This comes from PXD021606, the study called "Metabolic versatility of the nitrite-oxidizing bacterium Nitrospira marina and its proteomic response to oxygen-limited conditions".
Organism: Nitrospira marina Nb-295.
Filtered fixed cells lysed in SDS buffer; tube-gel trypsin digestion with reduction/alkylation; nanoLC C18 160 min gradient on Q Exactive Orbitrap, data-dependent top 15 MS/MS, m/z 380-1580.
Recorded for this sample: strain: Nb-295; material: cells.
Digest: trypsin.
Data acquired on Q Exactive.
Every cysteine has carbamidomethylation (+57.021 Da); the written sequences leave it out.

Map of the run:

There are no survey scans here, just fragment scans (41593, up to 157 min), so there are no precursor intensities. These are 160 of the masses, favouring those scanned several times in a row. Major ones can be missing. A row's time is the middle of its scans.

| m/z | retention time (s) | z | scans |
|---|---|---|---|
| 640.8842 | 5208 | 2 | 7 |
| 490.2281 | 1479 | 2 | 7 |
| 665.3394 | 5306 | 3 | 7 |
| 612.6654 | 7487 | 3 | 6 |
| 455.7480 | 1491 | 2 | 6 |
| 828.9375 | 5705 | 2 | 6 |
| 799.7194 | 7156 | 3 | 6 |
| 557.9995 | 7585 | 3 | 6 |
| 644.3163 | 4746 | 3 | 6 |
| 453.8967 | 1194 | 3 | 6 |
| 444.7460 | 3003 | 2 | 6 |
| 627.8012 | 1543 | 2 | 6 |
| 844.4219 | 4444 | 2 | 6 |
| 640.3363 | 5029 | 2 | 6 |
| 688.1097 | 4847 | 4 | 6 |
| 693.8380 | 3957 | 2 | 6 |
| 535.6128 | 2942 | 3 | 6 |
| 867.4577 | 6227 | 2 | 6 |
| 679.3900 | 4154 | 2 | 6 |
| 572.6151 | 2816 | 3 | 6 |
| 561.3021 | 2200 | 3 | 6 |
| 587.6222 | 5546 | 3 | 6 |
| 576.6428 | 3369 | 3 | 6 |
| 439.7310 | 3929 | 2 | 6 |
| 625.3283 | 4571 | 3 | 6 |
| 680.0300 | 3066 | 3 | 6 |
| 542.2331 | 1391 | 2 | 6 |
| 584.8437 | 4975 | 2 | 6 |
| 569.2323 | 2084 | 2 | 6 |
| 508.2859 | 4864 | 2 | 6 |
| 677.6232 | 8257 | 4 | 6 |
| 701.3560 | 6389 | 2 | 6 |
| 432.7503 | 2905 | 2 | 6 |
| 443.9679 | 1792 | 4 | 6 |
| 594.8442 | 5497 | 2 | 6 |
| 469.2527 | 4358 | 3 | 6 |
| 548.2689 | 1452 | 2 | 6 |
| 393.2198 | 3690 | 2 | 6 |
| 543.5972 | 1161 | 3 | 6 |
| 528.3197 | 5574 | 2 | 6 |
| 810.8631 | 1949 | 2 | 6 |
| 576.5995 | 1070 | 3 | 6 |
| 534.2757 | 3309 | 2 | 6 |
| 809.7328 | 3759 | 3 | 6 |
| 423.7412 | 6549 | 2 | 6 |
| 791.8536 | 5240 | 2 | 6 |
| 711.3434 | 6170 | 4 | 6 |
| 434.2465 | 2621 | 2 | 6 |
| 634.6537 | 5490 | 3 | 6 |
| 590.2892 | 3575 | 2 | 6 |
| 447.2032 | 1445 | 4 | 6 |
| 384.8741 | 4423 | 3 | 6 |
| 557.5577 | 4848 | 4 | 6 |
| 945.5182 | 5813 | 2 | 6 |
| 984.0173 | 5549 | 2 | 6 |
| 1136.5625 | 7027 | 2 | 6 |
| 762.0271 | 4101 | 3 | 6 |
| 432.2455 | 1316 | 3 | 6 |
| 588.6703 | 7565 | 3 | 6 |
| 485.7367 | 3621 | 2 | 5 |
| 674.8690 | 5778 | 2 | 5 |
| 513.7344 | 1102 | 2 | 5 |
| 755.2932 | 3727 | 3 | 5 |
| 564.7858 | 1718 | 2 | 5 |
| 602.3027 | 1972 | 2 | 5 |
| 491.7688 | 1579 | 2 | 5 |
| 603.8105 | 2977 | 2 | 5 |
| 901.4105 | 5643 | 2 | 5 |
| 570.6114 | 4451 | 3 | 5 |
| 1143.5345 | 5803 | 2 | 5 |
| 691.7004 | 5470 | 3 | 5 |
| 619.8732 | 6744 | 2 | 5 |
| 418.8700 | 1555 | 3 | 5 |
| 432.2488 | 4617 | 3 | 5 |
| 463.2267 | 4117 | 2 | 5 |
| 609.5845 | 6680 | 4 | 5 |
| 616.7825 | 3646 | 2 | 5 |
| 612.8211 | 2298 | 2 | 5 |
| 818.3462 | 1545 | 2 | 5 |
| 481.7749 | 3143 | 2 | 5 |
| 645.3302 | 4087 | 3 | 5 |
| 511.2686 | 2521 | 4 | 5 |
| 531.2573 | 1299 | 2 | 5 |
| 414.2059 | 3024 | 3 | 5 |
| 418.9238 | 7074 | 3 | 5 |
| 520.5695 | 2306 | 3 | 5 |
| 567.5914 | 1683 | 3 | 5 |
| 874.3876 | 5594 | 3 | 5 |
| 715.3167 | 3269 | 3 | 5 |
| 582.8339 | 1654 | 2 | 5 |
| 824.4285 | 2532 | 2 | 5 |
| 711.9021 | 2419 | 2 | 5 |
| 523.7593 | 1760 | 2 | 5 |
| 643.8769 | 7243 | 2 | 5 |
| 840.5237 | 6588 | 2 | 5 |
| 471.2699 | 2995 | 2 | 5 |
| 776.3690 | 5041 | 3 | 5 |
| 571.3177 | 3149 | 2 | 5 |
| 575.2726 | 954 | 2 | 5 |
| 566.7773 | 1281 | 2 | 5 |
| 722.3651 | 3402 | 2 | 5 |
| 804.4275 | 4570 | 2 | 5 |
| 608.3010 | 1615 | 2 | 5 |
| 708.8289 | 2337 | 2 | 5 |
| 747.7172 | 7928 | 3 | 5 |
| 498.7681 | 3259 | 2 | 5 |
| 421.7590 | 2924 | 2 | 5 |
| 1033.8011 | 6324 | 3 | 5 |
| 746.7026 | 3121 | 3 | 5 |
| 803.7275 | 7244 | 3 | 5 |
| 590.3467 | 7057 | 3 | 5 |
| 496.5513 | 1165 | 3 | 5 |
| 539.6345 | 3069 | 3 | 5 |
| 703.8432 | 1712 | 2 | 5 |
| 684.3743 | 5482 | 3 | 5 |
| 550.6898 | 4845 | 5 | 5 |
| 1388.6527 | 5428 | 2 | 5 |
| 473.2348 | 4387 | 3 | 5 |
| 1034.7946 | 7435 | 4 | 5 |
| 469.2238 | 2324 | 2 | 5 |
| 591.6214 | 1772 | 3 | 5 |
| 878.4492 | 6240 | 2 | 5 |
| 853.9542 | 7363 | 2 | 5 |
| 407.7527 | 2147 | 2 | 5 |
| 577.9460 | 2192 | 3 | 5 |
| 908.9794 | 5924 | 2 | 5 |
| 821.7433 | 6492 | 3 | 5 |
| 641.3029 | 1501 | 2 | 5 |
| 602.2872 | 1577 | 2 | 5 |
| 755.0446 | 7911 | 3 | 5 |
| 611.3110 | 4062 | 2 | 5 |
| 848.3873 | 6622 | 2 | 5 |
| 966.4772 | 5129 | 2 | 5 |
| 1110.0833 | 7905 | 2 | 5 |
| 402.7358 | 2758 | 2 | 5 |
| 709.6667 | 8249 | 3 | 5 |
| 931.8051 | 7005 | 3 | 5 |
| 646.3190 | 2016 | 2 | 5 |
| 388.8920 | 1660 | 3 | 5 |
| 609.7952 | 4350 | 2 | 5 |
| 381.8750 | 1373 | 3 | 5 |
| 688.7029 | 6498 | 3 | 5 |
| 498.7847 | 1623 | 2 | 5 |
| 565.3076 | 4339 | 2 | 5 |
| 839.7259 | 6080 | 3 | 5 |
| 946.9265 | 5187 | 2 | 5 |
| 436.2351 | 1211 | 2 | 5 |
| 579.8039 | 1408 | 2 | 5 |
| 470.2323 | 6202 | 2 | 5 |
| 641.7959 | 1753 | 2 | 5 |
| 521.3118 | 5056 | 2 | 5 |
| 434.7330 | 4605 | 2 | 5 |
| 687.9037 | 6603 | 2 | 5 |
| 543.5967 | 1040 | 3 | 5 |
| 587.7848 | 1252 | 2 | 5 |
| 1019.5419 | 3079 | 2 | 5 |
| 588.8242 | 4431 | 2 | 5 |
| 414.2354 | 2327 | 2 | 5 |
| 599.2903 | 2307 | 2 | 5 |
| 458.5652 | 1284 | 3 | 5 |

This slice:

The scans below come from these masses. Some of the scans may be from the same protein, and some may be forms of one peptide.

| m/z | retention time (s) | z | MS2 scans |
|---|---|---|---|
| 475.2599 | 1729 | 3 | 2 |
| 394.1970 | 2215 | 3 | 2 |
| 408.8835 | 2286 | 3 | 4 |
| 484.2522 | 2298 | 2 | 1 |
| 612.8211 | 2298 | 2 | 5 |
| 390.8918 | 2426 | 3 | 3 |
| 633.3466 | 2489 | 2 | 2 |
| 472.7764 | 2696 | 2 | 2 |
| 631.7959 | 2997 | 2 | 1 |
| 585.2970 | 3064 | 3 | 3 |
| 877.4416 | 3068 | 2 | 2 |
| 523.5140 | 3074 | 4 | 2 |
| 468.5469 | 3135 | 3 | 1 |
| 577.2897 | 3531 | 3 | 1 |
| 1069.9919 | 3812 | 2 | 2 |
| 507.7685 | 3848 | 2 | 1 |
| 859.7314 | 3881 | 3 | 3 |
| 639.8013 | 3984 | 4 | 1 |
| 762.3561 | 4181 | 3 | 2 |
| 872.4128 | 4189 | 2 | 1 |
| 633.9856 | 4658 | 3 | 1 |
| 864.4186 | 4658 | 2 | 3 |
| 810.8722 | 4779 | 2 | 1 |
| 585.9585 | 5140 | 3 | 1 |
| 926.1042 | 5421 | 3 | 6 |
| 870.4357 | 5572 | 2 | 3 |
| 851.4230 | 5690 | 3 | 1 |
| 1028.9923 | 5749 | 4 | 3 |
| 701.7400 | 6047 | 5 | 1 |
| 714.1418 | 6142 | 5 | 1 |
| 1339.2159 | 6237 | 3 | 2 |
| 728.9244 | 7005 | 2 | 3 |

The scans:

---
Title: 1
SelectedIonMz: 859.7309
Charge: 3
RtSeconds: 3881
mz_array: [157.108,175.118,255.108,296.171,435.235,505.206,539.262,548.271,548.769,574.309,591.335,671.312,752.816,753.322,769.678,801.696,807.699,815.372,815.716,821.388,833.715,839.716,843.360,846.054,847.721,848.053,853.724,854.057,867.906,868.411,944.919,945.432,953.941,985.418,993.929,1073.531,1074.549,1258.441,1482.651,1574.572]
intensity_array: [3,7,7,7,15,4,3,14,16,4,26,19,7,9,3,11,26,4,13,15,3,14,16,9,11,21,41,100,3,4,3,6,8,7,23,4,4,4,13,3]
Assignments: y1 +R 175.118 | y3 +PY 435.235 | y4 +R 591.335 | y4++ 296.171 | y9 1073.531 | y14++ 867.906 | y16++ +GD 953.941 | y21+++ 821.388 | b6 671.312 | b8 +GD 843.360 | b13++ 752.816 | b18++ 993.929 | y1-H2O 157.108 | y4-NH3 574.309 | y16-H2O++ 944.919 | y16-NH3++ 945.432 | b2-NH3 255.108 | b5-NH3 539.262 | b18-NH3++ 985.418 | precursor-H2O+++ 853.724 | precursor-NH3+++ 854.057 | b13++ M+1 753.322 | y14++ M+1 868.411
Possible peptides:
1. DRGINDGDYVYVDGNPVDRPYR, carrying a sodium ion in place of a proton (+21.982 Da) at an undetermined site, 40%
From: Putative Nitrite oxidoreductase, alpha subunit (NITMOv2_4033, A0A0K2GIJ5, Nitrospira moscoviensis), if the peptide is right

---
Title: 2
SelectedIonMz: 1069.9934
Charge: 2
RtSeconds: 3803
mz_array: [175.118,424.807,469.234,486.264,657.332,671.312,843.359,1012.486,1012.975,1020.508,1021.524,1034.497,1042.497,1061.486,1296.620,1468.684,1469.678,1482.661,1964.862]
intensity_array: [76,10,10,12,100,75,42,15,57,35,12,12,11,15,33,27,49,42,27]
Assignments: y1 +R 175.118 | y4 +PVD 486.264 | y6 +GN 657.332 | y9 +YVD 1034.497 | y11 +YV 1296.620 | y13 +GD 1468.684 | y18++ 1012.486 | b6 671.312 | b8 +GD 843.359 | b13 1482.661 | b18 1964.862 | y4-NH3 469.234 | precursor-NH3++ 1061.486
Possible peptides:
1. DRGINDGDYVYVDGNPVDR, 90%
From: Putative Nitrite oxidoreductase, alpha subunit (NITMOv2_4033, A0A0K2GIJ5, Nitrospira moscoviensis)

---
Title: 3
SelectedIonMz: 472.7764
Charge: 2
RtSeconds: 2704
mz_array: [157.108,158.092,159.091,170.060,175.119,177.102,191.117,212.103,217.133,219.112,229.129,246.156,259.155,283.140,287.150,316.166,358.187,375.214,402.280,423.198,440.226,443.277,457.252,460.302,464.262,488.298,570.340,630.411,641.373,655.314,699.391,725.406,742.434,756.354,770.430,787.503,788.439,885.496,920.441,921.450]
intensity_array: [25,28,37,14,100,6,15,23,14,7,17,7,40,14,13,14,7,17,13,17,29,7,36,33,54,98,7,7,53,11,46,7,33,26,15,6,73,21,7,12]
Assignments: y1 +R 175.119 | y2 +A 246.156 | y4 +PN 457.252 | y4++ 229.129 | y5 +L 570.340 | y6 +A 641.373 | y7 +F 788.439 | b3 +RFA 375.214 | b4 +L 488.298 | b6 +PN 699.391 | b7 +A 770.430 | y1-H2O 157.108 | y1-NH3 158.092 | y4-NH3 440.226 | b2-NH3 287.150 | b3-NH3 358.187 | a4 460.302 | a7 742.434 | precursor-NH3++ 464.262 | int FA-CO 191.117 | int PN 212.103 | int FA 219.112 | int PNA 283.140
Possible peptides:
1. RFALPNAR, 99%
From: ATP-dependent Clp protease proteolytic subunit (clpP, A0A0K2G6Z7, Nitrospira moscoviensis)

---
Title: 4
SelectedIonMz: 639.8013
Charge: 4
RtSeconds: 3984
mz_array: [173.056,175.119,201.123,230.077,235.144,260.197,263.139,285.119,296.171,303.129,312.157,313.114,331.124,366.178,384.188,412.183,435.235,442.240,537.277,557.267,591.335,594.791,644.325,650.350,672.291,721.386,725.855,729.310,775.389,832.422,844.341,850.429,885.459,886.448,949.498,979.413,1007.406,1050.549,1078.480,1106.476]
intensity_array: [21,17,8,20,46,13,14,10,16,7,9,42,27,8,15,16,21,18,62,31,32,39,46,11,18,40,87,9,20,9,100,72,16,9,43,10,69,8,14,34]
Assignments: y1 +R 175.119 | y3 +PY 435.235 | y4 +R 591.335 | y4++ 296.171 | y9++ 537.277 | y10++ +D 594.791 | y11++ +V 644.325 | y12++ +Y 725.855 | y13++ +V 775.389 | b4 442.240 | b5 +N(+0.98) 557.267 | b6 +D 672.291 | b7 +G 729.310 | b8 +D 844.341 | b9 +Y 1007.406 | b10 +V 1106.476 | y7-NH3 885.459 | a9 979.413 | a10 1078.480 | int DG 173.056 | int YV-CO 235.144 | int YV 263.139 | int PVD 312.157
Possible peptides:
1. DRGIN(+0.98)DGDYVYVDGNPVDRPYR, 98%
From: Putative Nitrite oxidoreductase, alpha subunit (NITMOv2_4033, A0A0K2GIJ5, Nitrospira moscoviensis)

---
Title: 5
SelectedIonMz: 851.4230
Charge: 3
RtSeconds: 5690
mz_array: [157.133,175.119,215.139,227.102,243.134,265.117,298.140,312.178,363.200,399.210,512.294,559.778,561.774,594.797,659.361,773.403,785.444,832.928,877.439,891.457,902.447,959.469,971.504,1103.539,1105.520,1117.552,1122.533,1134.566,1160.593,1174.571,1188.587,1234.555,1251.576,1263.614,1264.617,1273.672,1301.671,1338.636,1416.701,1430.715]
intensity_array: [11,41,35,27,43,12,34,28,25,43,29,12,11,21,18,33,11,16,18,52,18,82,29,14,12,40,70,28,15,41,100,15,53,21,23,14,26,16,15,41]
Assignments: y1 +R 175.119 | y2 +H 312.178 | y3 +S 399.210 | y4 +I 512.294 | y5 +F 659.361 | y6 +N 773.403 | y7 +E 902.447 | y8 +G 959.469 | y9 +Y 1122.533 | y9++ 561.774 | y10 +E 1251.576 | b2 +LE 243.134 | b7 891.457 | b9 +PE 1117.552 | b10 +A 1188.587 | b10++ 594.797 | b11 +I 1301.671 | b12 +E 1430.715 | y10-NH3 1234.555 | y18-NH3++ 1103.539 | a2 215.139 | a10 1160.593 | a11 1273.672 | int PE 227.102 | int PEA 298.140
Possible peptides:
1. LESYRVE(+14.02)PEAIEYGENFISHR, 40%
2. LESYR(+14.02)VEPEAIEYGENFISHR, 35%
3. LESYRVEPE(+14.02)AIEYGENFISHR, 10%
The peaks do not settle the modification site.
From: a variant or close relative of Putative Nitrite oxidoreductase, alpha subunit (NITMOv2_4033, A0A0K2GIJ5, Nitrospira moscoviensis)

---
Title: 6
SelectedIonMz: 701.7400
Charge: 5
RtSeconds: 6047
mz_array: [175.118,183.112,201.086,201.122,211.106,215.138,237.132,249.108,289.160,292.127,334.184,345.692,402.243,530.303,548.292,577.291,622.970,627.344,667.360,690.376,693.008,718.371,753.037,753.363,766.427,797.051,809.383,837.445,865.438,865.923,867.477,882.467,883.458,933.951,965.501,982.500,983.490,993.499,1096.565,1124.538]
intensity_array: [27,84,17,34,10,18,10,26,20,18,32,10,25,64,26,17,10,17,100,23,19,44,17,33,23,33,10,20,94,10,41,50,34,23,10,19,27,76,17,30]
Assignments: no ion series assigned
Possible peptides: no peptide assigned

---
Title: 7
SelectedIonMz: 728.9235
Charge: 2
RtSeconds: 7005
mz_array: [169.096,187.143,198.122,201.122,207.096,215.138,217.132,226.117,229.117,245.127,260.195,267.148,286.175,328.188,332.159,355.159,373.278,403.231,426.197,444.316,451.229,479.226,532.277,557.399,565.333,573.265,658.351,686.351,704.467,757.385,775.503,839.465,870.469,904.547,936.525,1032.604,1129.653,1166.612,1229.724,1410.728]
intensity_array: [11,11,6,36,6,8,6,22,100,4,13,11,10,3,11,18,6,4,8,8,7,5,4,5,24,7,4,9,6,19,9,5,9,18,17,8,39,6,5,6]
Assignments: y2 +LK 260.195 | y3 +I 373.278 | y4 +A 444.316 | y5 +L 557.399 | y6 +F 704.467 | y7 +A 775.503 | y8 +E 904.547 | y9 +Q 1032.604 | y10 +P 1129.653 | y10++ 565.333 | b2 +VE 229.117 | b3 +V 328.188 | a2 201.122 | int PQ-CO 198.122 | int PQ 226.117 | int PQE 355.159 | int AFLA 403.231 | int PQEA 426.197 | int PQEAF 573.265 | int PQEAFL 686.351
Possible peptides:
1. VEVPQEAFLAILK, 99%
From: Elongation factor 4 (lepA, A0A0K2GGF0, Nitrospira moscoviensis)

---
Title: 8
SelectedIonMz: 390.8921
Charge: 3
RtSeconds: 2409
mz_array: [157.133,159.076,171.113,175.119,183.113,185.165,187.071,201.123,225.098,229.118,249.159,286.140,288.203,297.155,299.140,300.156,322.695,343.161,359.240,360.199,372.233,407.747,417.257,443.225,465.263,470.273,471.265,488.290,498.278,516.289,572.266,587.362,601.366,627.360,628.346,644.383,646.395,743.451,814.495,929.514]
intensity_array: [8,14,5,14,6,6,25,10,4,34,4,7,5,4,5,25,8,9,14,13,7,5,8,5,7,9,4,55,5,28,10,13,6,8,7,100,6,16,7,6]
Assignments: y1 +R 175.119 | y8 814.495 | y8++ 407.747 | y9 +N(+0.98) 929.514 | y9++ 465.263 | b9++ 470.273
Possible peptides:
1. QLN(+0.98)KVLANGGR, 15%
2. VGRVHRFGSR, 15%
More than one peptide fits the precursor and some of the fragments.
From: Proteasome accessory factor PafA2 (NIDE3057, D8PHL6, Nitrospira defluvii), if the peptide is right

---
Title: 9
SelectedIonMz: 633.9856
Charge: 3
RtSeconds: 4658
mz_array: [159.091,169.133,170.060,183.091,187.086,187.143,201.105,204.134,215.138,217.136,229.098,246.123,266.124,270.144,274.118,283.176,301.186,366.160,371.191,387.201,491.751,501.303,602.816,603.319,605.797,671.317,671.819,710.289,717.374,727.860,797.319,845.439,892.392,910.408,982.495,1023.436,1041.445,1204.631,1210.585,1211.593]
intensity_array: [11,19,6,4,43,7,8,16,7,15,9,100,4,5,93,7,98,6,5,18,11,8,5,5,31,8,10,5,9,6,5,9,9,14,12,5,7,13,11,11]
Assignments: y2 +GK 204.134 | y3 +P 301.186 | y5 +SL 501.303 | y7 +TD 717.374 | y8 +Q 845.439 | y9 +H 982.495 | y9++ 491.751 | y11 +PM 1210.585 | y11++ 605.797 | y12++ +M 671.317 | y13++ +L 727.860 | y3-H2O 283.176 | int PMH 366.160 | int PMHQTD 710.289 | imm W 159.091 | y12++ M+1 671.819 | y11 M+1 1211.593
Possible peptides:
1. RSW(+15.99)LMPMHQTDSLPGK, 55%
2. RSWLM(+15.99)PMHQTDSLPGK, 25%
The peaks do not settle the modification site.
From: Putative Nitrite oxidoreductase, alpha subunit (NITMOv2_4033, A0A0K2GIJ5, Nitrospira moscoviensis)

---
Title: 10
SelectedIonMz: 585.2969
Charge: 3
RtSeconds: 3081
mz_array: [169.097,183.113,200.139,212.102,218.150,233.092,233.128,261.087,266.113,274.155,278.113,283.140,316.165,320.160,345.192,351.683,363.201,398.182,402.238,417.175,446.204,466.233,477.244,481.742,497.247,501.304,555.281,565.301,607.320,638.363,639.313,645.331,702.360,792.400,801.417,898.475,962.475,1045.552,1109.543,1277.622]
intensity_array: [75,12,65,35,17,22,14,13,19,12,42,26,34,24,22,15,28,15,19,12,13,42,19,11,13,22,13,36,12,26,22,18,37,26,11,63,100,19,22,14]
Assignments: y2 +AK 218.150 | y9 1109.543 | y9++ 555.281 | y11 +PA 1277.622 | y11++ 639.313 | b2 +AK 200.139 | b3 +Y 363.201 | b4 +N 477.244 | b6 +PA 645.331 | b2-NH3 183.113 | b3-H2O 345.192 | int NPA 283.140 | int PYH 398.182 | int YNPA 446.204 | int PYHV 497.247
Possible peptides:
1. AKYNPAYPYHVTMAK, 90%
From: a variant or close relative of Putative Nitrite oxidoreductase, alpha subunit (NITMOv2_4033, A0A0K2GIJ5, Nitrospira moscoviensis)

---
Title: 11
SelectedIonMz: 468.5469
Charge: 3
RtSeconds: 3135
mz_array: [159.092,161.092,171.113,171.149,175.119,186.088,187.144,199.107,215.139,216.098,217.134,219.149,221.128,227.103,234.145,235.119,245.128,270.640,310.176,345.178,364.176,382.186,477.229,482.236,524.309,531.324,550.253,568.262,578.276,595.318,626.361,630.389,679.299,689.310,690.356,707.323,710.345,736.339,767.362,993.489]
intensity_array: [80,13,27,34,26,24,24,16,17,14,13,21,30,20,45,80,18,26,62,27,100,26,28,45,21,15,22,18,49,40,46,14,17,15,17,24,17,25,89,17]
Assignments: y2 +SK 234.145 | y4 +NE 477.229 | y5 +T 578.276 | y6 +E 707.323 | b2 +HP 235.119 | b3 +F 382.186 | b4 +W 568.262 | y3-H2O 345.178 | y6-H2O 689.310 | b3-H2O 364.176 | b4-H2O 550.253 | b5-H2O 679.299 | int TN 216.098 | int PF-CO 217.134 | int PF 245.128 | imm W 159.092
Possible peptides:
1. HPFWEETNESK, 99%
From: Putative Nitrite oxidoreductase, alpha subunit (NITMOv2_4033, A0A0K2GIJ5, Nitrospira moscoviensis)

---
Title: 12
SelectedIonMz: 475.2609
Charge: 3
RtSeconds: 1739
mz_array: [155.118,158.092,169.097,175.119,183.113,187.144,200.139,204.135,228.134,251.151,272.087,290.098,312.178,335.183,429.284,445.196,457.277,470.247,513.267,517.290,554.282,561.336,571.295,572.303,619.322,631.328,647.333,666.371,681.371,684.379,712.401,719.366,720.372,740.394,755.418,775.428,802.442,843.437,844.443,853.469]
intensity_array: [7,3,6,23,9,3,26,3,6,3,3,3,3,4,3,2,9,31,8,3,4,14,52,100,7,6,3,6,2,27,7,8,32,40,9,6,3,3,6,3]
Assignments: y1 +R 175.119 | y2 +H 312.178 | y4 +GT 470.247 | y5 +T 571.295 | y6 +L 684.379 | y7 +A 755.418 | b2 +KA 200.139 | b5 +SGI 457.277 | b6 +D 572.303 | b7++ +P 335.183 | b8 +A 740.394 | y1-NH3 158.092 | y6-H2O 666.371 | b2-NH3 183.113 | a5 429.284 | a8 712.401 | int PA 169.097
Possible peptides:
1. KASGIDPALTGTHR, 99%
From: a variant or close relative of Putative Nitrite oxidoreductase, alpha subunit (NITMOv2_4033, A0A0K2GIJ5, Nitrospira moscoviensis)

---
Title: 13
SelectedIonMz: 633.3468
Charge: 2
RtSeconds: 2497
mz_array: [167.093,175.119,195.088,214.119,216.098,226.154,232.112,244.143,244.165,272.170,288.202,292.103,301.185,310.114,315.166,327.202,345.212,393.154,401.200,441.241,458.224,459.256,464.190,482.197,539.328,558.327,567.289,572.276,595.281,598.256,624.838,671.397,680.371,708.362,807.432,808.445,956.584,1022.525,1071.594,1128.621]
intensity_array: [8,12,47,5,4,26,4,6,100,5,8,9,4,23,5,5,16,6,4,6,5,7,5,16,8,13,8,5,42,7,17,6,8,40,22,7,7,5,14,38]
Assignments: y2 +PK 244.165 | y3 +T 345.212 | y4 +N 459.256 | y5 +V 558.327 | y9 956.584 | y10 +D 1071.594 | y11 +G 1128.621 | b2 +HG 195.088 | b3 +D 310.114 | b5 +TA 482.197 | b6 +L 595.281 | b7 +I 708.362 | b8 +V 807.432 | b10 +NT 1022.525 | y2-H2O 226.154 | y3-H2O 327.202 | y4-H2O 441.241 | b3-H2O 292.103 | b4-H2O 393.154 | b5-H2O 464.190 | a2 167.093 | a6 567.289 | a7 680.371 | precursor-NH3++ 624.838 | int VN 214.119 | int NT 216.098 | int VNT 315.166 | int DTAL 401.200
Possible peptides:
1. HGDTALIVNTPK, 99%
From: Putative Nitrite oxidoreductase, alpha subunit (NITMOv2_4033, A0A0K2GIJ5, Nitrospira moscoviensis)

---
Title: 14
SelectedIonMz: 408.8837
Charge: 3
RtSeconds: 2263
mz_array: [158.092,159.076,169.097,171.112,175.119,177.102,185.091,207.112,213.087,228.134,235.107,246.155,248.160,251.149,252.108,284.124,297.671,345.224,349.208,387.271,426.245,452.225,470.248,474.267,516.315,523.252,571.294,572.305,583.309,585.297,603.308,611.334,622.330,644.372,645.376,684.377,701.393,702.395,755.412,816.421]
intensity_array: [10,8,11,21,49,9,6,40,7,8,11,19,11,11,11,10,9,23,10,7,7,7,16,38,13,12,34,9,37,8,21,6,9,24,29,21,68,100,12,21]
Against scan 12, this peptide measures about 199.13 Da lighter. The peaks in common include that scan's y1, y4, y5, y6 and y7.
Assignments: y1 +R 175.119 | y3++ +TH 207.112 | y4 +G 470.248 | y5 +T 571.294 | y6 +L 684.377 | y7 +A 755.412 | y1-NH3 158.092 | b6-H2O 523.252 | int DPA 284.124
Possible peptides:
1. SGIDPALTGTHR, 99%
From: a variant or close relative of Putative Nitrite oxidoreductase, alpha subunit (NITMOv2_4033, A0A0K2GIJ5, Nitrospira moscoviensis)

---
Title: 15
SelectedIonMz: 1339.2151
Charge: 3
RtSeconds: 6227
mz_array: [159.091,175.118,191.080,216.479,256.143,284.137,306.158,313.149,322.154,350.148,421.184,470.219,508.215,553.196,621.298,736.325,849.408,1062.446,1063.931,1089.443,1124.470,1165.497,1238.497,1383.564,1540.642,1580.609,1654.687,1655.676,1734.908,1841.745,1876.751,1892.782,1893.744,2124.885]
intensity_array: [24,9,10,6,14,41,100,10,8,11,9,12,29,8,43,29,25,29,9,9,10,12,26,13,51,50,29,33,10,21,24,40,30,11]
Assignments: no ion series assigned
Possible peptides: no peptide assigned

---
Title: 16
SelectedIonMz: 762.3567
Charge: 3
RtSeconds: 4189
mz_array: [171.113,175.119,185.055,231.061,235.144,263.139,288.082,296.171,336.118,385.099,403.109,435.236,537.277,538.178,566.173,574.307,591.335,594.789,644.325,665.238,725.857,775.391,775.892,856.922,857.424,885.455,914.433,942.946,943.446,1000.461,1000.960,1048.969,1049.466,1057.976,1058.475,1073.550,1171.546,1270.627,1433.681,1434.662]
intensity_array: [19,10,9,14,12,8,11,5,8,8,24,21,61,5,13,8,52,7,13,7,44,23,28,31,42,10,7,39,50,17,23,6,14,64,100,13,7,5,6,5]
Relative to scan 4, the neutral mass is about 271.13 Da lighter. Recurring here: scan 4's y3, y4, y4++, y9++, y10++, y11++, y12++ and y13++. Shifted by that mass: scan 4's b4 to 171.113 (b2 here).
Assignments: y1 +R 175.119 | y3 +PY 435.236 | y4 +R 591.335 | y4++ 296.171 | y9 1073.550 | y9++ 537.277 | y10++ +D 594.789 | y11++ +V 644.325 | y12++ +Y 725.857 | y13++ +V 775.391 | y14++ +Y 856.922 | y15++ +D 914.433 | y16++ +G 942.946 | y17++ +D 1000.461 | y18++ +N(+0.98) 1057.976 | b2 +GI 171.113 | y4-NH3 574.307 | y7-NH3 885.455 | y10-NH3 1171.546 | y11-NH3 1270.627 | y12-NH3 1433.681 | y18-H2O++ 1048.969 | y18-NH3++ 1049.466 | int N(+0.98)D 231.061 | int YV-CO 235.144 | int YV 263.139 | int N(+0.98)DG 288.082 | int GDY 336.118 | int N(+0.98)DGD 403.109 | y13++ M+1 775.892 | y14++ M+1 857.424 | y16++ M+1 943.446 | y17++ M+1 1000.960 | y18++ M+1 1058.475
Possible peptides:
1. GIN(+0.98)DGDYVYVDGNPVDRPYR, 98%
From: Putative Nitrite oxidoreductase, alpha subunit (NITMOv2_4033, A0A0K2GIJ5, Nitrospira moscoviensis)

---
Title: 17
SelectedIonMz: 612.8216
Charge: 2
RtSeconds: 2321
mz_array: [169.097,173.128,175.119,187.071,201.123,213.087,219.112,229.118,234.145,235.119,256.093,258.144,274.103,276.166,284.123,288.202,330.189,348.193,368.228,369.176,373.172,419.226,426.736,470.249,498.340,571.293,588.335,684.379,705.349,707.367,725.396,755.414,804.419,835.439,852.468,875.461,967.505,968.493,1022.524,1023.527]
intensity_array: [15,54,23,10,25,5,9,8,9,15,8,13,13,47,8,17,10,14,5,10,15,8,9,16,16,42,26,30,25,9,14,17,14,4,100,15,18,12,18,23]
The same neutral mass as scan 14, in a different charge state. Shared peaks include that scan's y1, y4, y5, y6 and y7.
Assignments: y1 +R 175.119 | y4 +GTH 470.249 | y5 +T 571.293 | y6 +L 684.379 | y7 +A 755.414 | y8 +P 852.468 | y8++ 426.736 | b3 +SGI 258.144 | b4 +D 373.172 | y8-NH3 835.439 | int DPA 284.123
Possible peptides:
1. SGIDPALTGTHR, 99%
From: a variant or close relative of Putative Nitrite oxidoreductase, alpha subunit (NITMOv2_4033, A0A0K2GIJ5, Nitrospira moscoviensis)

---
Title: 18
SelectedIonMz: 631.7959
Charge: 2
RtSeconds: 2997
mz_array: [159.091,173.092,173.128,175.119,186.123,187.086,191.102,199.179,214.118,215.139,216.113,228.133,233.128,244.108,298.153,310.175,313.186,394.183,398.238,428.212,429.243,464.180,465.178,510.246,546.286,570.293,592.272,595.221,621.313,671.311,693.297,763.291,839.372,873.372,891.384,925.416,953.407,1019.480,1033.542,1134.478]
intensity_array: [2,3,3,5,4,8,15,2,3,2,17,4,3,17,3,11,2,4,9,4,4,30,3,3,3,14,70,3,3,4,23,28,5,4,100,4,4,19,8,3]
Assignments: y2 +YK 310.175 | y4 +PY 570.293 | y7 +PSD(+21.98) 891.384 | y8 +K 1019.480 | y8++ 510.246 | b2 +GW 244.108 | b6 693.297 | b8 +PY 953.407 | y7-H2O 873.372 | a2 216.113 | a8 925.416 | int KPS 313.186 | imm W 159.091
Possible peptides:
1. GWKPSDPYYK with a sodium ion in place of a proton (+21.982 Da) (unlocalised), 40%
From: Putative Nitrite oxidoreductase, alpha subunit (NITMOv2_4033, A0A0K2GIJ5, Nitrospira moscoviensis), if the peptide is right

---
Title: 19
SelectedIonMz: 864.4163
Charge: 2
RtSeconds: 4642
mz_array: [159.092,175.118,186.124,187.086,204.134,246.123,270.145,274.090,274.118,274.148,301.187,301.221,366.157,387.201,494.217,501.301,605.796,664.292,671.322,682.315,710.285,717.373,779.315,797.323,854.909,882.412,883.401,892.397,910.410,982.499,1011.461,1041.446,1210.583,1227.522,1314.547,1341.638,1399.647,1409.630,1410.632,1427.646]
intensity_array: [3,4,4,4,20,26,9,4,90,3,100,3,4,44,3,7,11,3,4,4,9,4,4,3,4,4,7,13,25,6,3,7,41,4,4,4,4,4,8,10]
Assignments: y2 +GK 204.134 | y3 +P 301.187 | y5 +SL 501.301 | y7 +TD 717.373 | y9 +HQ 982.499 | y11 +PM 1210.583 | y11++ 605.796 | y12 +M 1341.638 | y12++ 671.322 | b2 +SW 274.118 | b3 +L 387.201 | b7 883.401 | b8 +Q 1011.461 | b10 +TD 1227.522 | b11 +S 1314.547 | b12 +L 1427.646 | y2-H2O 186.124 | b12-H2O 1409.630 | b12-NH3 1410.632 | a2 246.123 | a12 1399.647 | int PMH 366.157 | int PMHQ 494.217 | imm W 159.092
Possible peptides:
1. SWLMPMHQTDSLPGK, 99%
From: Putative Nitrite oxidoreductase, alpha subunit (NITMOv2_4033, A0A0K2GIJ5, Nitrospira moscoviensis)

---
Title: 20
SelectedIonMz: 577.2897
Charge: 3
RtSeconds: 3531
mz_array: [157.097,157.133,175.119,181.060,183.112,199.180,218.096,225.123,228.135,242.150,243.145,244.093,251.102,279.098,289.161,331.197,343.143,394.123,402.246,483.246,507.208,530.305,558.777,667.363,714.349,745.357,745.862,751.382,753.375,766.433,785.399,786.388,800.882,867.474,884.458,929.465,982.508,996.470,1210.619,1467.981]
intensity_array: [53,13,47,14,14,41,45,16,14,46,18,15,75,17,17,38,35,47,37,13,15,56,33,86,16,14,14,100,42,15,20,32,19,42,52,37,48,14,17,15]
Assignments: y1 +R 175.119 | y2 +N 289.161 | y3 +I 402.246 | y4 +Q 530.305 | y5 +H 667.363 | y6 +V 766.433 | y7 +T 867.474 | y8 +D 982.508 | y10 +DL 1210.619 | b2 +LQ 242.150 | y8-NH3++ 483.246 | b2-NH3 225.123 | int DYD 394.123 | int DYDL 507.208
Possible peptides:
1. LQDYDLDTVHQINR, 99%
From: a variant or close relative of Putative Nitrite oxidoreductase, alpha subunit (NITMOv2_4033, A0A0K2GIJ5, Nitrospira moscoviensis)

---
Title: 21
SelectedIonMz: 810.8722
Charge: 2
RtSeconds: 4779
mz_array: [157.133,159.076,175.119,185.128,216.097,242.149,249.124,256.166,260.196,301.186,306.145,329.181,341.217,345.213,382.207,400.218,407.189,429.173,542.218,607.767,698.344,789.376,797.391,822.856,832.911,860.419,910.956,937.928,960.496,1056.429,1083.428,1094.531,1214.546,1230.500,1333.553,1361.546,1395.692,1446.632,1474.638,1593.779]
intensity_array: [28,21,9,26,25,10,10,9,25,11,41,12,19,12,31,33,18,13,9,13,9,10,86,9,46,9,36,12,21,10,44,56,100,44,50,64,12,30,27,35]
Assignments: y2 +IK 260.196 | y10 1214.546 | y10++ 607.767 | b2 +TG 159.076 | b3 +F 306.145 | b4 +T 407.189 | b10 1083.428 | b11 +F 1230.500 | b12 +M 1361.546 | b13 +I 1474.638 | a12 1333.553 | a13 1446.632 | int GQEN 429.173
Possible peptides:
1. TGFTPGQENEFMIK plus a sodium ion in place of a proton (+21.982 Da), site not determined, 90%
From: Putative Nitrite oxidoreductase, alpha subunit (NITMOv2_4033, A0A0K2GIJ5, Nitrospira moscoviensis)

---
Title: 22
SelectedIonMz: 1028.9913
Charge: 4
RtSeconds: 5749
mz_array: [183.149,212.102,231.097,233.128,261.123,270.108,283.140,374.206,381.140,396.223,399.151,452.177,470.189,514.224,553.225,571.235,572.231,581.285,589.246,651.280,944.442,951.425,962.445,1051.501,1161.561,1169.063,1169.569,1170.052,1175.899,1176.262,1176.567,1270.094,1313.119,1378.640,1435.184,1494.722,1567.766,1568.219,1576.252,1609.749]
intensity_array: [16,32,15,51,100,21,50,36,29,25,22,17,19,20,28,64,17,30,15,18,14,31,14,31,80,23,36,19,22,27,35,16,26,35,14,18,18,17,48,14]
Assignments: y4 514.224 | y5 +H 651.280 | y8 +TAQ 951.425 | y10 +PI 1161.561 | y10++ 581.285 | y13 +YGI 1494.722 | y14 +D 1609.749 | y20++ 1169.063 | int PNA 283.140 | int PYL 374.206 | int LPNA 396.223 | y20++ M+1 1169.569
Possible peptides:
1. GPECTPYLPNAIM(+15.99)TTNPYVRPDDYGIPITAQHHDDK, 45%
From: a variant or close relative of Putative Nitrite oxidoreductase, alpha subunit (NITMOv2_4033, A0A0K2GIJ5, Nitrospira moscoviensis), if the peptide is right

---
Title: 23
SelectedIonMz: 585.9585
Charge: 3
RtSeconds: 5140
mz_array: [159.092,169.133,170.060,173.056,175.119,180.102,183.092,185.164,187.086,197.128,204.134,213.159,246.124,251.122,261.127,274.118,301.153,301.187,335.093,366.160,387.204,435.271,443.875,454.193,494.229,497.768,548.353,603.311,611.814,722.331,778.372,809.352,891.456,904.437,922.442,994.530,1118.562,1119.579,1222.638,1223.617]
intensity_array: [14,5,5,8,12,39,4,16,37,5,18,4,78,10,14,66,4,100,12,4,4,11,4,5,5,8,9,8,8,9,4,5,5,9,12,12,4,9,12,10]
Assignments: y2 +GK 204.134 | y3 +P 301.187 | y9 994.530 | y9++ 497.768 | y11++ +PM 611.814 | b2 +SW 274.118 | b3 +L 387.204 | a2 246.124 | int LM(+15.99) 261.127 | int PMH 366.160 | int PMHQLD 722.331 | imm W 159.092
Possible peptides:
1. SWLM(+15.99)PMHQLDSLPGK, 40%

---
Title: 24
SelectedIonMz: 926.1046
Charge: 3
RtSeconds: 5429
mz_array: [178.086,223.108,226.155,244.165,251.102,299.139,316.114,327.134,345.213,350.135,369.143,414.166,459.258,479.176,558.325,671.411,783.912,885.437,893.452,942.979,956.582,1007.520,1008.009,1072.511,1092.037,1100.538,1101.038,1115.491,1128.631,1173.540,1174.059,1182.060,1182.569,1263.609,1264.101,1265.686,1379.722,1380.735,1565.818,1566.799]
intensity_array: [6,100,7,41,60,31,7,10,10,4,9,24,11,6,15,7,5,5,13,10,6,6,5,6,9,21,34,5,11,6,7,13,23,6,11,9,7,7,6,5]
Against scan 13, this peptide measures about 1510.61 Da heavier. Recurring here: scan 13's y2, y3, y4, y5, y9 and y11.
Assignments: y2 +PK 244.165 | y3 +T 345.213 | y4 +N 459.258 | y5 +V 558.325 | y6 +I 671.411 | y9 +TAL 956.582 | y11 +GD 1128.631 | y12 +H 1265.686 | y13 +N 1379.722 | y14 +W 1565.818 | y16++ +GY 893.452 | y17++ +V 942.979 | y18++ +E 1007.520 | y20++ +GE 1100.538 | y21++ +Y 1182.060 | y22++ +Y 1263.609 | b2 +SY 251.102 | b3 +Y 414.166 | y2-H2O 226.155 | y20-NH3++ 1092.037 | y21-NH3++ 1173.540 | a2 223.108 | int YY-CO 299.139 | int GEE 316.114 | int YY 327.134 | int YGE 350.135 | int YGEE 479.176 | y20++ M+1 1101.038 | y21++ M+1 1182.569 | y22++ M+1 1264.101 | y13 M+1 1380.735
Possible peptides:
1. SYYYGEEVGYWNHGDTALIVNTPK, 99%
From: Putative Nitrite oxidoreductase, alpha subunit (NITMOv2_4033, A0A0K2GIJ5, Nitrospira moscoviensis)

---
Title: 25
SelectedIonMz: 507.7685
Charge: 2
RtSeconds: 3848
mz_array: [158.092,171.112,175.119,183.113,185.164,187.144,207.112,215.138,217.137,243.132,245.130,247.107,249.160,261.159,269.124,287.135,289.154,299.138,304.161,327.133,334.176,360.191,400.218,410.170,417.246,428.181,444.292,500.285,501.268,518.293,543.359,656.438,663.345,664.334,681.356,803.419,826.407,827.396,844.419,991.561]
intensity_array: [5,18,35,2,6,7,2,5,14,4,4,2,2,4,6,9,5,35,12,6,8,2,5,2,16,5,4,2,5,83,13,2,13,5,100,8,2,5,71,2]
Assignments: y1 +R 175.119 | y2 +E 304.161 | y3 +L 417.246 | y4 +T 518.293 | y5 +Y 681.356 | y6 +Y 844.419 | b2 +GL 171.112 | b3 +Y 334.176 | y1-NH3 158.092 | y2-NH3 287.135 | y3-NH3 400.218 | y4-H2O 500.285 | y4-NH3 501.268 | y5-H2O 663.345 | y5-NH3 664.334 | y6-H2O 826.407 | y6-NH3 827.396 | int TL-CO 187.144 | int TL 215.138 | int LE 243.132 | int YY-CO 299.138 | int YY 327.133 | int YYT-H2O 410.170 | int YYT 428.181
Possible peptides:
1. GLYYTLER, 99%
From: Proteasome accessory factor PafA2 (NIDE3057, D8PHL6, Nitrospira defluvii)

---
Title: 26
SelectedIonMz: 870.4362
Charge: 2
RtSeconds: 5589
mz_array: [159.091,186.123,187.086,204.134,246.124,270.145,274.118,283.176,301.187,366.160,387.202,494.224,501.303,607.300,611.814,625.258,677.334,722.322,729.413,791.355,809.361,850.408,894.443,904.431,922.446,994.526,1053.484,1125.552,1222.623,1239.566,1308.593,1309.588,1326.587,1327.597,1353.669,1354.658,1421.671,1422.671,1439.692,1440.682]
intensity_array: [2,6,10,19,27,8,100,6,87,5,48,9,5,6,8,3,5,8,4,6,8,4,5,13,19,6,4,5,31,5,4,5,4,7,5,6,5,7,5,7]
Assignments: y2 +GK 204.134 | y3 +P 301.187 | y5 +SL 501.303 | y7 +LD 729.413 | y9 +HQ 994.526 | y11 +PM 1222.623 | y11++ 611.814 | y12 +M 1353.669 | y12++ 677.334 | b2 +SW 274.118 | b3 +L 387.202 | b10 1239.566 | b11 +S 1326.587 | y2-H2O 186.123 | y3-H2O 283.176 | b11-H2O 1308.593 | b12-H2O 1421.671 | a2 246.124 | int PMH 366.160 | int PMHQL 607.300 | imm W 159.091 | b11-H2O M+1 1309.588 | b11 M+1 1327.597 | b12-H2O M+1 1422.671
Possible peptides:
1. SWLMPMHQLDSLPGK, 75%

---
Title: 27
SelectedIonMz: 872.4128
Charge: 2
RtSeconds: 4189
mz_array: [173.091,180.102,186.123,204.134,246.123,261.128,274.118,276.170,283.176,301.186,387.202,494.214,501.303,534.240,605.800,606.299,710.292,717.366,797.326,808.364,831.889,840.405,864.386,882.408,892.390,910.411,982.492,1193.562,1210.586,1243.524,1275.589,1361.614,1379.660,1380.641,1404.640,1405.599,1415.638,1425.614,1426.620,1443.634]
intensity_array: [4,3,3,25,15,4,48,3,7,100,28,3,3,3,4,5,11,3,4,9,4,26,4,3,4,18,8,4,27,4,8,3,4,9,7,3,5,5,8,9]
Compared with scan 19, this peptide measures about 15.99 Da heavier. Recurring here: that scan's b2, b3, y2, y3, y5, y9, y11 and y11++. Shifted by that mass: that scan's b10 to 1243.524, b12 to 1443.634.
Assignments: y2 +GK 204.134 | y3 +P 301.186 | y5 +SL 501.303 | y9 982.492 | y11 +PM 1210.586 | y11++ 605.800 | b2 +SW 274.118 | b3 +L 387.202 | b4 +M(+15.99) 534.240 | b10 1243.524 | b12 +SL 1443.634 | y2-H2O 186.123 | y3-H2O 283.176 | y11-NH3 1193.562 | b12-H2O 1425.614 | b12-NH3 1426.620 | a2 246.123 | a12 1415.638 | int LM(+15.99) 261.128 | int PMHQ 494.214 | int PMHQTD 710.292 | y11++ M+1 606.299
Possible peptides:
1. SWLM(+15.99)PMHQTDSLPGK, 99%
From: Putative Nitrite oxidoreductase, alpha subunit (NITMOv2_4033, A0A0K2GIJ5, Nitrospira moscoviensis)

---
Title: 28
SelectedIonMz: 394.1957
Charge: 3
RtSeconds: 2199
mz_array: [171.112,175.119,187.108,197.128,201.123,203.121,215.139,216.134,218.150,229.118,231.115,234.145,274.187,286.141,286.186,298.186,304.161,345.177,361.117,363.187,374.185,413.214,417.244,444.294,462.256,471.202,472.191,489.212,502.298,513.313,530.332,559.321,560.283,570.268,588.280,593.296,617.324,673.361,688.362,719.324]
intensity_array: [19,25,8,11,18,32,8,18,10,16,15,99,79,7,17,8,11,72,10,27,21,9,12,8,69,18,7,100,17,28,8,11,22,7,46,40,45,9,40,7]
Assignments: y1 +R 175.119 | y3 +MG 363.187 | y4 +V 462.256 | y5 +M 593.296 | b3 +SEK 345.177 | b5 +GW 588.280 | b6 +M 719.324 | b5-H2O 570.268 | a5 560.283
Possible peptides:
1. SEKGWMVMGR, 90%
From: a variant or close relative of Putative Nitrite oxidoreductase, alpha subunit (NITMOv2_4033, A0A0K2GIJ5, Nitrospira moscoviensis)

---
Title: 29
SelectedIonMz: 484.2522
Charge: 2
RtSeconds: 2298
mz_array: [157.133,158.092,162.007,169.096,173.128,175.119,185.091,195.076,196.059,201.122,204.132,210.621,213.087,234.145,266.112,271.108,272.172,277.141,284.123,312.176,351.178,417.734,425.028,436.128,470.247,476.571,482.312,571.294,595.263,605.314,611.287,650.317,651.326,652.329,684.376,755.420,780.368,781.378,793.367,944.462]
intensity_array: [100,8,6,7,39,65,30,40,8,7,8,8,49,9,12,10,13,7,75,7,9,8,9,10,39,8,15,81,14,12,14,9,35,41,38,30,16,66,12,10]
Relative to scan 17, this peptide measures about 257.14 Da lighter. The peaks in common include scan 17's y1, y4, y5, y6 and y7.
Assignments: y1 +R 175.119 | y2 +H 312.176 | y4 +GT 470.247 | y5 +T 571.294 | y6 +L 684.376 | y7 +A 755.420 | b2 +DP 213.087 | b3 +A 284.123 | y1-NH3 158.092 | y5-H2O++ 277.141 | y8-H2O++ 417.734 | b2-H2O 195.076 | b3-H2O 266.112 | a2 185.091 | int PA 169.096
Possible peptides:
1. DPALTGTHR, 99%
From: a variant or close relative of Putative Nitrite oxidoreductase, alpha subunit (NITMOv2_4033, A0A0K2GIJ5, Nitrospira moscoviensis)

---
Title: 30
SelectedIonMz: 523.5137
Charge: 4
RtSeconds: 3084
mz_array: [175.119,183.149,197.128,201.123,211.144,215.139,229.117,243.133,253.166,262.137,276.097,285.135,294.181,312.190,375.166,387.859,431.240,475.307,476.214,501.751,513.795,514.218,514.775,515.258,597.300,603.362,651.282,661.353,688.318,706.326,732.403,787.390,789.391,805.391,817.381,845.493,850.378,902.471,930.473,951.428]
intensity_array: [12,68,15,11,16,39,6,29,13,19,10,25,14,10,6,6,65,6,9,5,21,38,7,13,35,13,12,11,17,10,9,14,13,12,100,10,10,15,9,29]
Assignments: y2 +DK 262.137 | y4 +HD 514.218 | y5 +H 651.282 | y7 +AQ 850.378 | y8 +T 951.428 | y8++ 476.214 | y10+++ +PI 387.859 | y14++ 805.391 | b5 597.300 | b7 +YG 817.381 | b8 +I 930.473 | b2-NH3 253.166 | b3-H2O++ 175.119 | a7 789.391 | a8 902.471 | int PIT-H2O 294.181 | int PIT 312.190
Possible peptides:
1. IRPDDYGIPITAQHHDDK, 99%
From: a variant or close relative of Putative Nitrite oxidoreductase, alpha subunit (NITMOv2_4033, A0A0K2GIJ5, Nitrospira moscoviensis)

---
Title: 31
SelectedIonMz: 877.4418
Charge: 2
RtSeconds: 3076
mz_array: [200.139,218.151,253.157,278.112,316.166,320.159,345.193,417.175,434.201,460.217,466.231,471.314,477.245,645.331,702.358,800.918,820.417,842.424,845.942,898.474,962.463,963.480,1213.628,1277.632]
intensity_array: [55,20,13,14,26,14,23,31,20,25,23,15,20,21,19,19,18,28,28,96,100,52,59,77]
The same neutral mass as scan 10, in a different charge state and at about the same time. Shared peaks include scan 10's b2, b4, b6, y2 and y11.
Assignments: y2 +AK 218.151 | y11 1277.632 | b2 +AK 200.139 | b4 +YN 477.245 | b6 +PA 645.331 | b3-H2O 345.193 | b4-NH3 460.217
Possible peptides:
1. AKYNPAYPYHVTMAK, 90%
From: a variant or close relative of Putative Nitrite oxidoreductase, alpha subunit (NITMOv2_4033, A0A0K2GIJ5, Nitrospira moscoviensis)

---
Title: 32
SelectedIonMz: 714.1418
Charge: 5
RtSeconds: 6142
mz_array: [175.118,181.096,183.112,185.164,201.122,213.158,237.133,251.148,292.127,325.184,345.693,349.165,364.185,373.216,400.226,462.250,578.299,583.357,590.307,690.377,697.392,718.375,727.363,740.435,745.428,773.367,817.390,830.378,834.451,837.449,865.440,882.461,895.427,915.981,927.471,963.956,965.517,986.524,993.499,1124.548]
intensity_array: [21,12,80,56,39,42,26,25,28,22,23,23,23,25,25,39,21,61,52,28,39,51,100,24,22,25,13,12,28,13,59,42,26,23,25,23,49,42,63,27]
Assignments: y2 +CR(+14.02) 349.165 | y3 +I 462.250 | y4 +Q 590.307 | y5 +H 727.363 | y5++ 364.185 | y7 +TV 927.471 | y9++ +LD 578.299
Possible peptides:
1. EIDAM(+15.99)PVWQMYLVHFQD(+14.02)YDLDTVHQICR(+14.02), 10%
2. EIDAM(+15.99)PVWQMYLVHFQDYD(+14.02)LDTVHQICR(+14.02), 10%
3. EID(+14.02)AM(+15.99)PVWQMYLVHFQDYDLDTVHQICR(+14.02), 10%
4. E(+14.02)IDAM(+15.99)PVWQMYLVHFQDYDLDTVHQICR(+14.02), 5%
The peaks do not settle the modification site.
From: Putative Nitrite oxidoreductase, alpha subunit (NITMOv2_4033, A0A0K2GIJ5, Nitrospira moscoviensis), if the peptide is right

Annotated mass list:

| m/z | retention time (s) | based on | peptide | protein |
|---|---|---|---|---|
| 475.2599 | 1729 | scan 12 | KASGIDPALTGTHR | a variant or close relative of Putative Nitrite oxidoreductase, alpha subunit (A0A0K2GIJ5) |
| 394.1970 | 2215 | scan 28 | SEKGWMVMGR | a variant or close relative of Putative Nitrite oxidoreductase, alpha subunit (A0A0K2GIJ5) |
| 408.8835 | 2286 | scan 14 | SGIDPALTGTHR | a variant or close relative of Putative Nitrite oxidoreductase, alpha subunit (A0A0K2GIJ5) |
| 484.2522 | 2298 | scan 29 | DPALTGTHR | a variant or close relative of Putative Nitrite oxidoreductase, alpha subunit (A0A0K2GIJ5) |
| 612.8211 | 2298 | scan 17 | SGIDPALTGTHR | a variant or close relative of Putative Nitrite oxidoreductase, alpha subunit (A0A0K2GIJ5) |
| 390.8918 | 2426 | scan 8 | QLN(+0.98)KVLANGGR (only a guess) | Proteasome accessory factor PafA2 (D8PHL6), if the peptide is right |
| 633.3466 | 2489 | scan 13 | HGDTALIVNTPK | Putative Nitrite oxidoreductase, alpha subunit (A0A0K2GIJ5) |
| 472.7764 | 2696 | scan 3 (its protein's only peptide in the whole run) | RFALPNAR | clpP (rests on one peptide) |
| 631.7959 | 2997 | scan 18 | GWKPSDPYYK with a sodium ion in place of a proton (+21.982 Da); the site is not settled (only a guess) | Putative Nitrite oxidoreductase, alpha subunit (A0A0K2GIJ5), if the peptide is right |
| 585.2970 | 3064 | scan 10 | AKYNPAYPYHVTMAK | a variant or close relative of Putative Nitrite oxidoreductase, alpha subunit (A0A0K2GIJ5) |
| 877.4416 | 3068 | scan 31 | AKYNPAYPYHVTMAK | a variant or close relative of Putative Nitrite oxidoreductase, alpha subunit (A0A0K2GIJ5) |
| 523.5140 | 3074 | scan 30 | IRPDDYGIPITAQHHDDK | a variant or close relative of Putative Nitrite oxidoreductase, alpha subunit (A0A0K2GIJ5) |
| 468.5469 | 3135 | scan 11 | HPFWEETNESK | Putative Nitrite oxidoreductase, alpha subunit (A0A0K2GIJ5) |
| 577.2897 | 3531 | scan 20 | LQDYDLDTVHQINR | a variant or close relative of Putative Nitrite oxidoreductase, alpha subunit (A0A0K2GIJ5) |
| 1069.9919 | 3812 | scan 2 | DRGINDGDYVYVDGNPVDR | Putative Nitrite oxidoreductase, alpha subunit (A0A0K2GIJ5) |
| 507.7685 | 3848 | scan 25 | GLYYTLER | Proteasome accessory factor PafA2 (D8PHL6) |
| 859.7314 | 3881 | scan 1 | DRGINDGDYVYVDGNPVDRPYR plus a sodium ion in place of a proton (+21.982 Da), site not determined (only a guess) | Putative Nitrite oxidoreductase, alpha subunit (A0A0K2GIJ5), if the peptide is right |
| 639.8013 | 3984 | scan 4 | DRGIN(+0.98)DGDYVYVDGNPVDRPYR | Putative Nitrite oxidoreductase, alpha subunit (A0A0K2GIJ5) |
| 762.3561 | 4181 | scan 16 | GIN(+0.98)DGDYVYVDGNPVDRPYR | Putative Nitrite oxidoreductase, alpha subunit (A0A0K2GIJ5) |
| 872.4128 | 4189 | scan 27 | SWLM(+15.99)PMHQTDSLPGK | Putative Nitrite oxidoreductase, alpha subunit (A0A0K2GIJ5) |
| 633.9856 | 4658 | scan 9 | RSW(+15.99)LMPMHQTDSLPGK (site uncertain) | Putative Nitrite oxidoreductase, alpha subunit (A0A0K2GIJ5) |
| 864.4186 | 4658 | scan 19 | SWLMPMHQTDSLPGK | Putative Nitrite oxidoreductase, alpha subunit (A0A0K2GIJ5) |
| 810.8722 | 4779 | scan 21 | TGFTPGQENEFMIK and a sodium ion in place of a proton (+21.982 Da), position not fixed by the fragments | Putative Nitrite oxidoreductase, alpha subunit (A0A0K2GIJ5) |
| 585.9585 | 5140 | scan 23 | SWLM(+15.99)PMHQLDSLPGK (only a guess) | - |
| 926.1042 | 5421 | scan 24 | SYYYGEEVGYWNHGDTALIVNTPK | Putative Nitrite oxidoreductase, alpha subunit (A0A0K2GIJ5) |
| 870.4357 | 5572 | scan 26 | SWLMPMHQLDSLPGK (uncertain) | - |
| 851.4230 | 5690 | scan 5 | LESYRVE(+14.02)PEAIEYGENFISHR (site uncertain) | a variant or close relative of Putative Nitrite oxidoreductase, alpha subunit (A0A0K2GIJ5) |
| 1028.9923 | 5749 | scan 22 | GPECTPYLPNAIM(+15.99)TTNPYVRPDDYGIPITAQHHDDK (only a guess) | a variant or close relative of Putative Nitrite oxidoreductase, alpha subunit (A0A0K2GIJ5), if the peptide is right |
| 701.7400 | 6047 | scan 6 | not assigned | - |
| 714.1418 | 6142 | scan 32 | EIDAM(+15.99)PVWQMYLVHFQD(+14.02)YDLDTVHQICR(+14.02) (only a guess) | Putative Nitrite oxidoreductase, alpha subunit (A0A0K2GIJ5), if the peptide is right |
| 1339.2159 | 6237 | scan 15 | not assigned | - |
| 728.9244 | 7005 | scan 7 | VEVPQEAFLAILK | lepA |

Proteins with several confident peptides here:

- Scans 2, 4, 5, 9, 10, 11, 12, 13, 14, 16, 17, 19, 20, 21, 24, 27, 28, 29, 30 and 31: 17 peptides of Putative Nitrite oxidoreductase, alpha subunit (NITMOv2_4033, A0A0K2GIJ5, Nitrospira moscoviensis) or of its close relatives. Scans 1, 18, 22 and 32 may belong here too.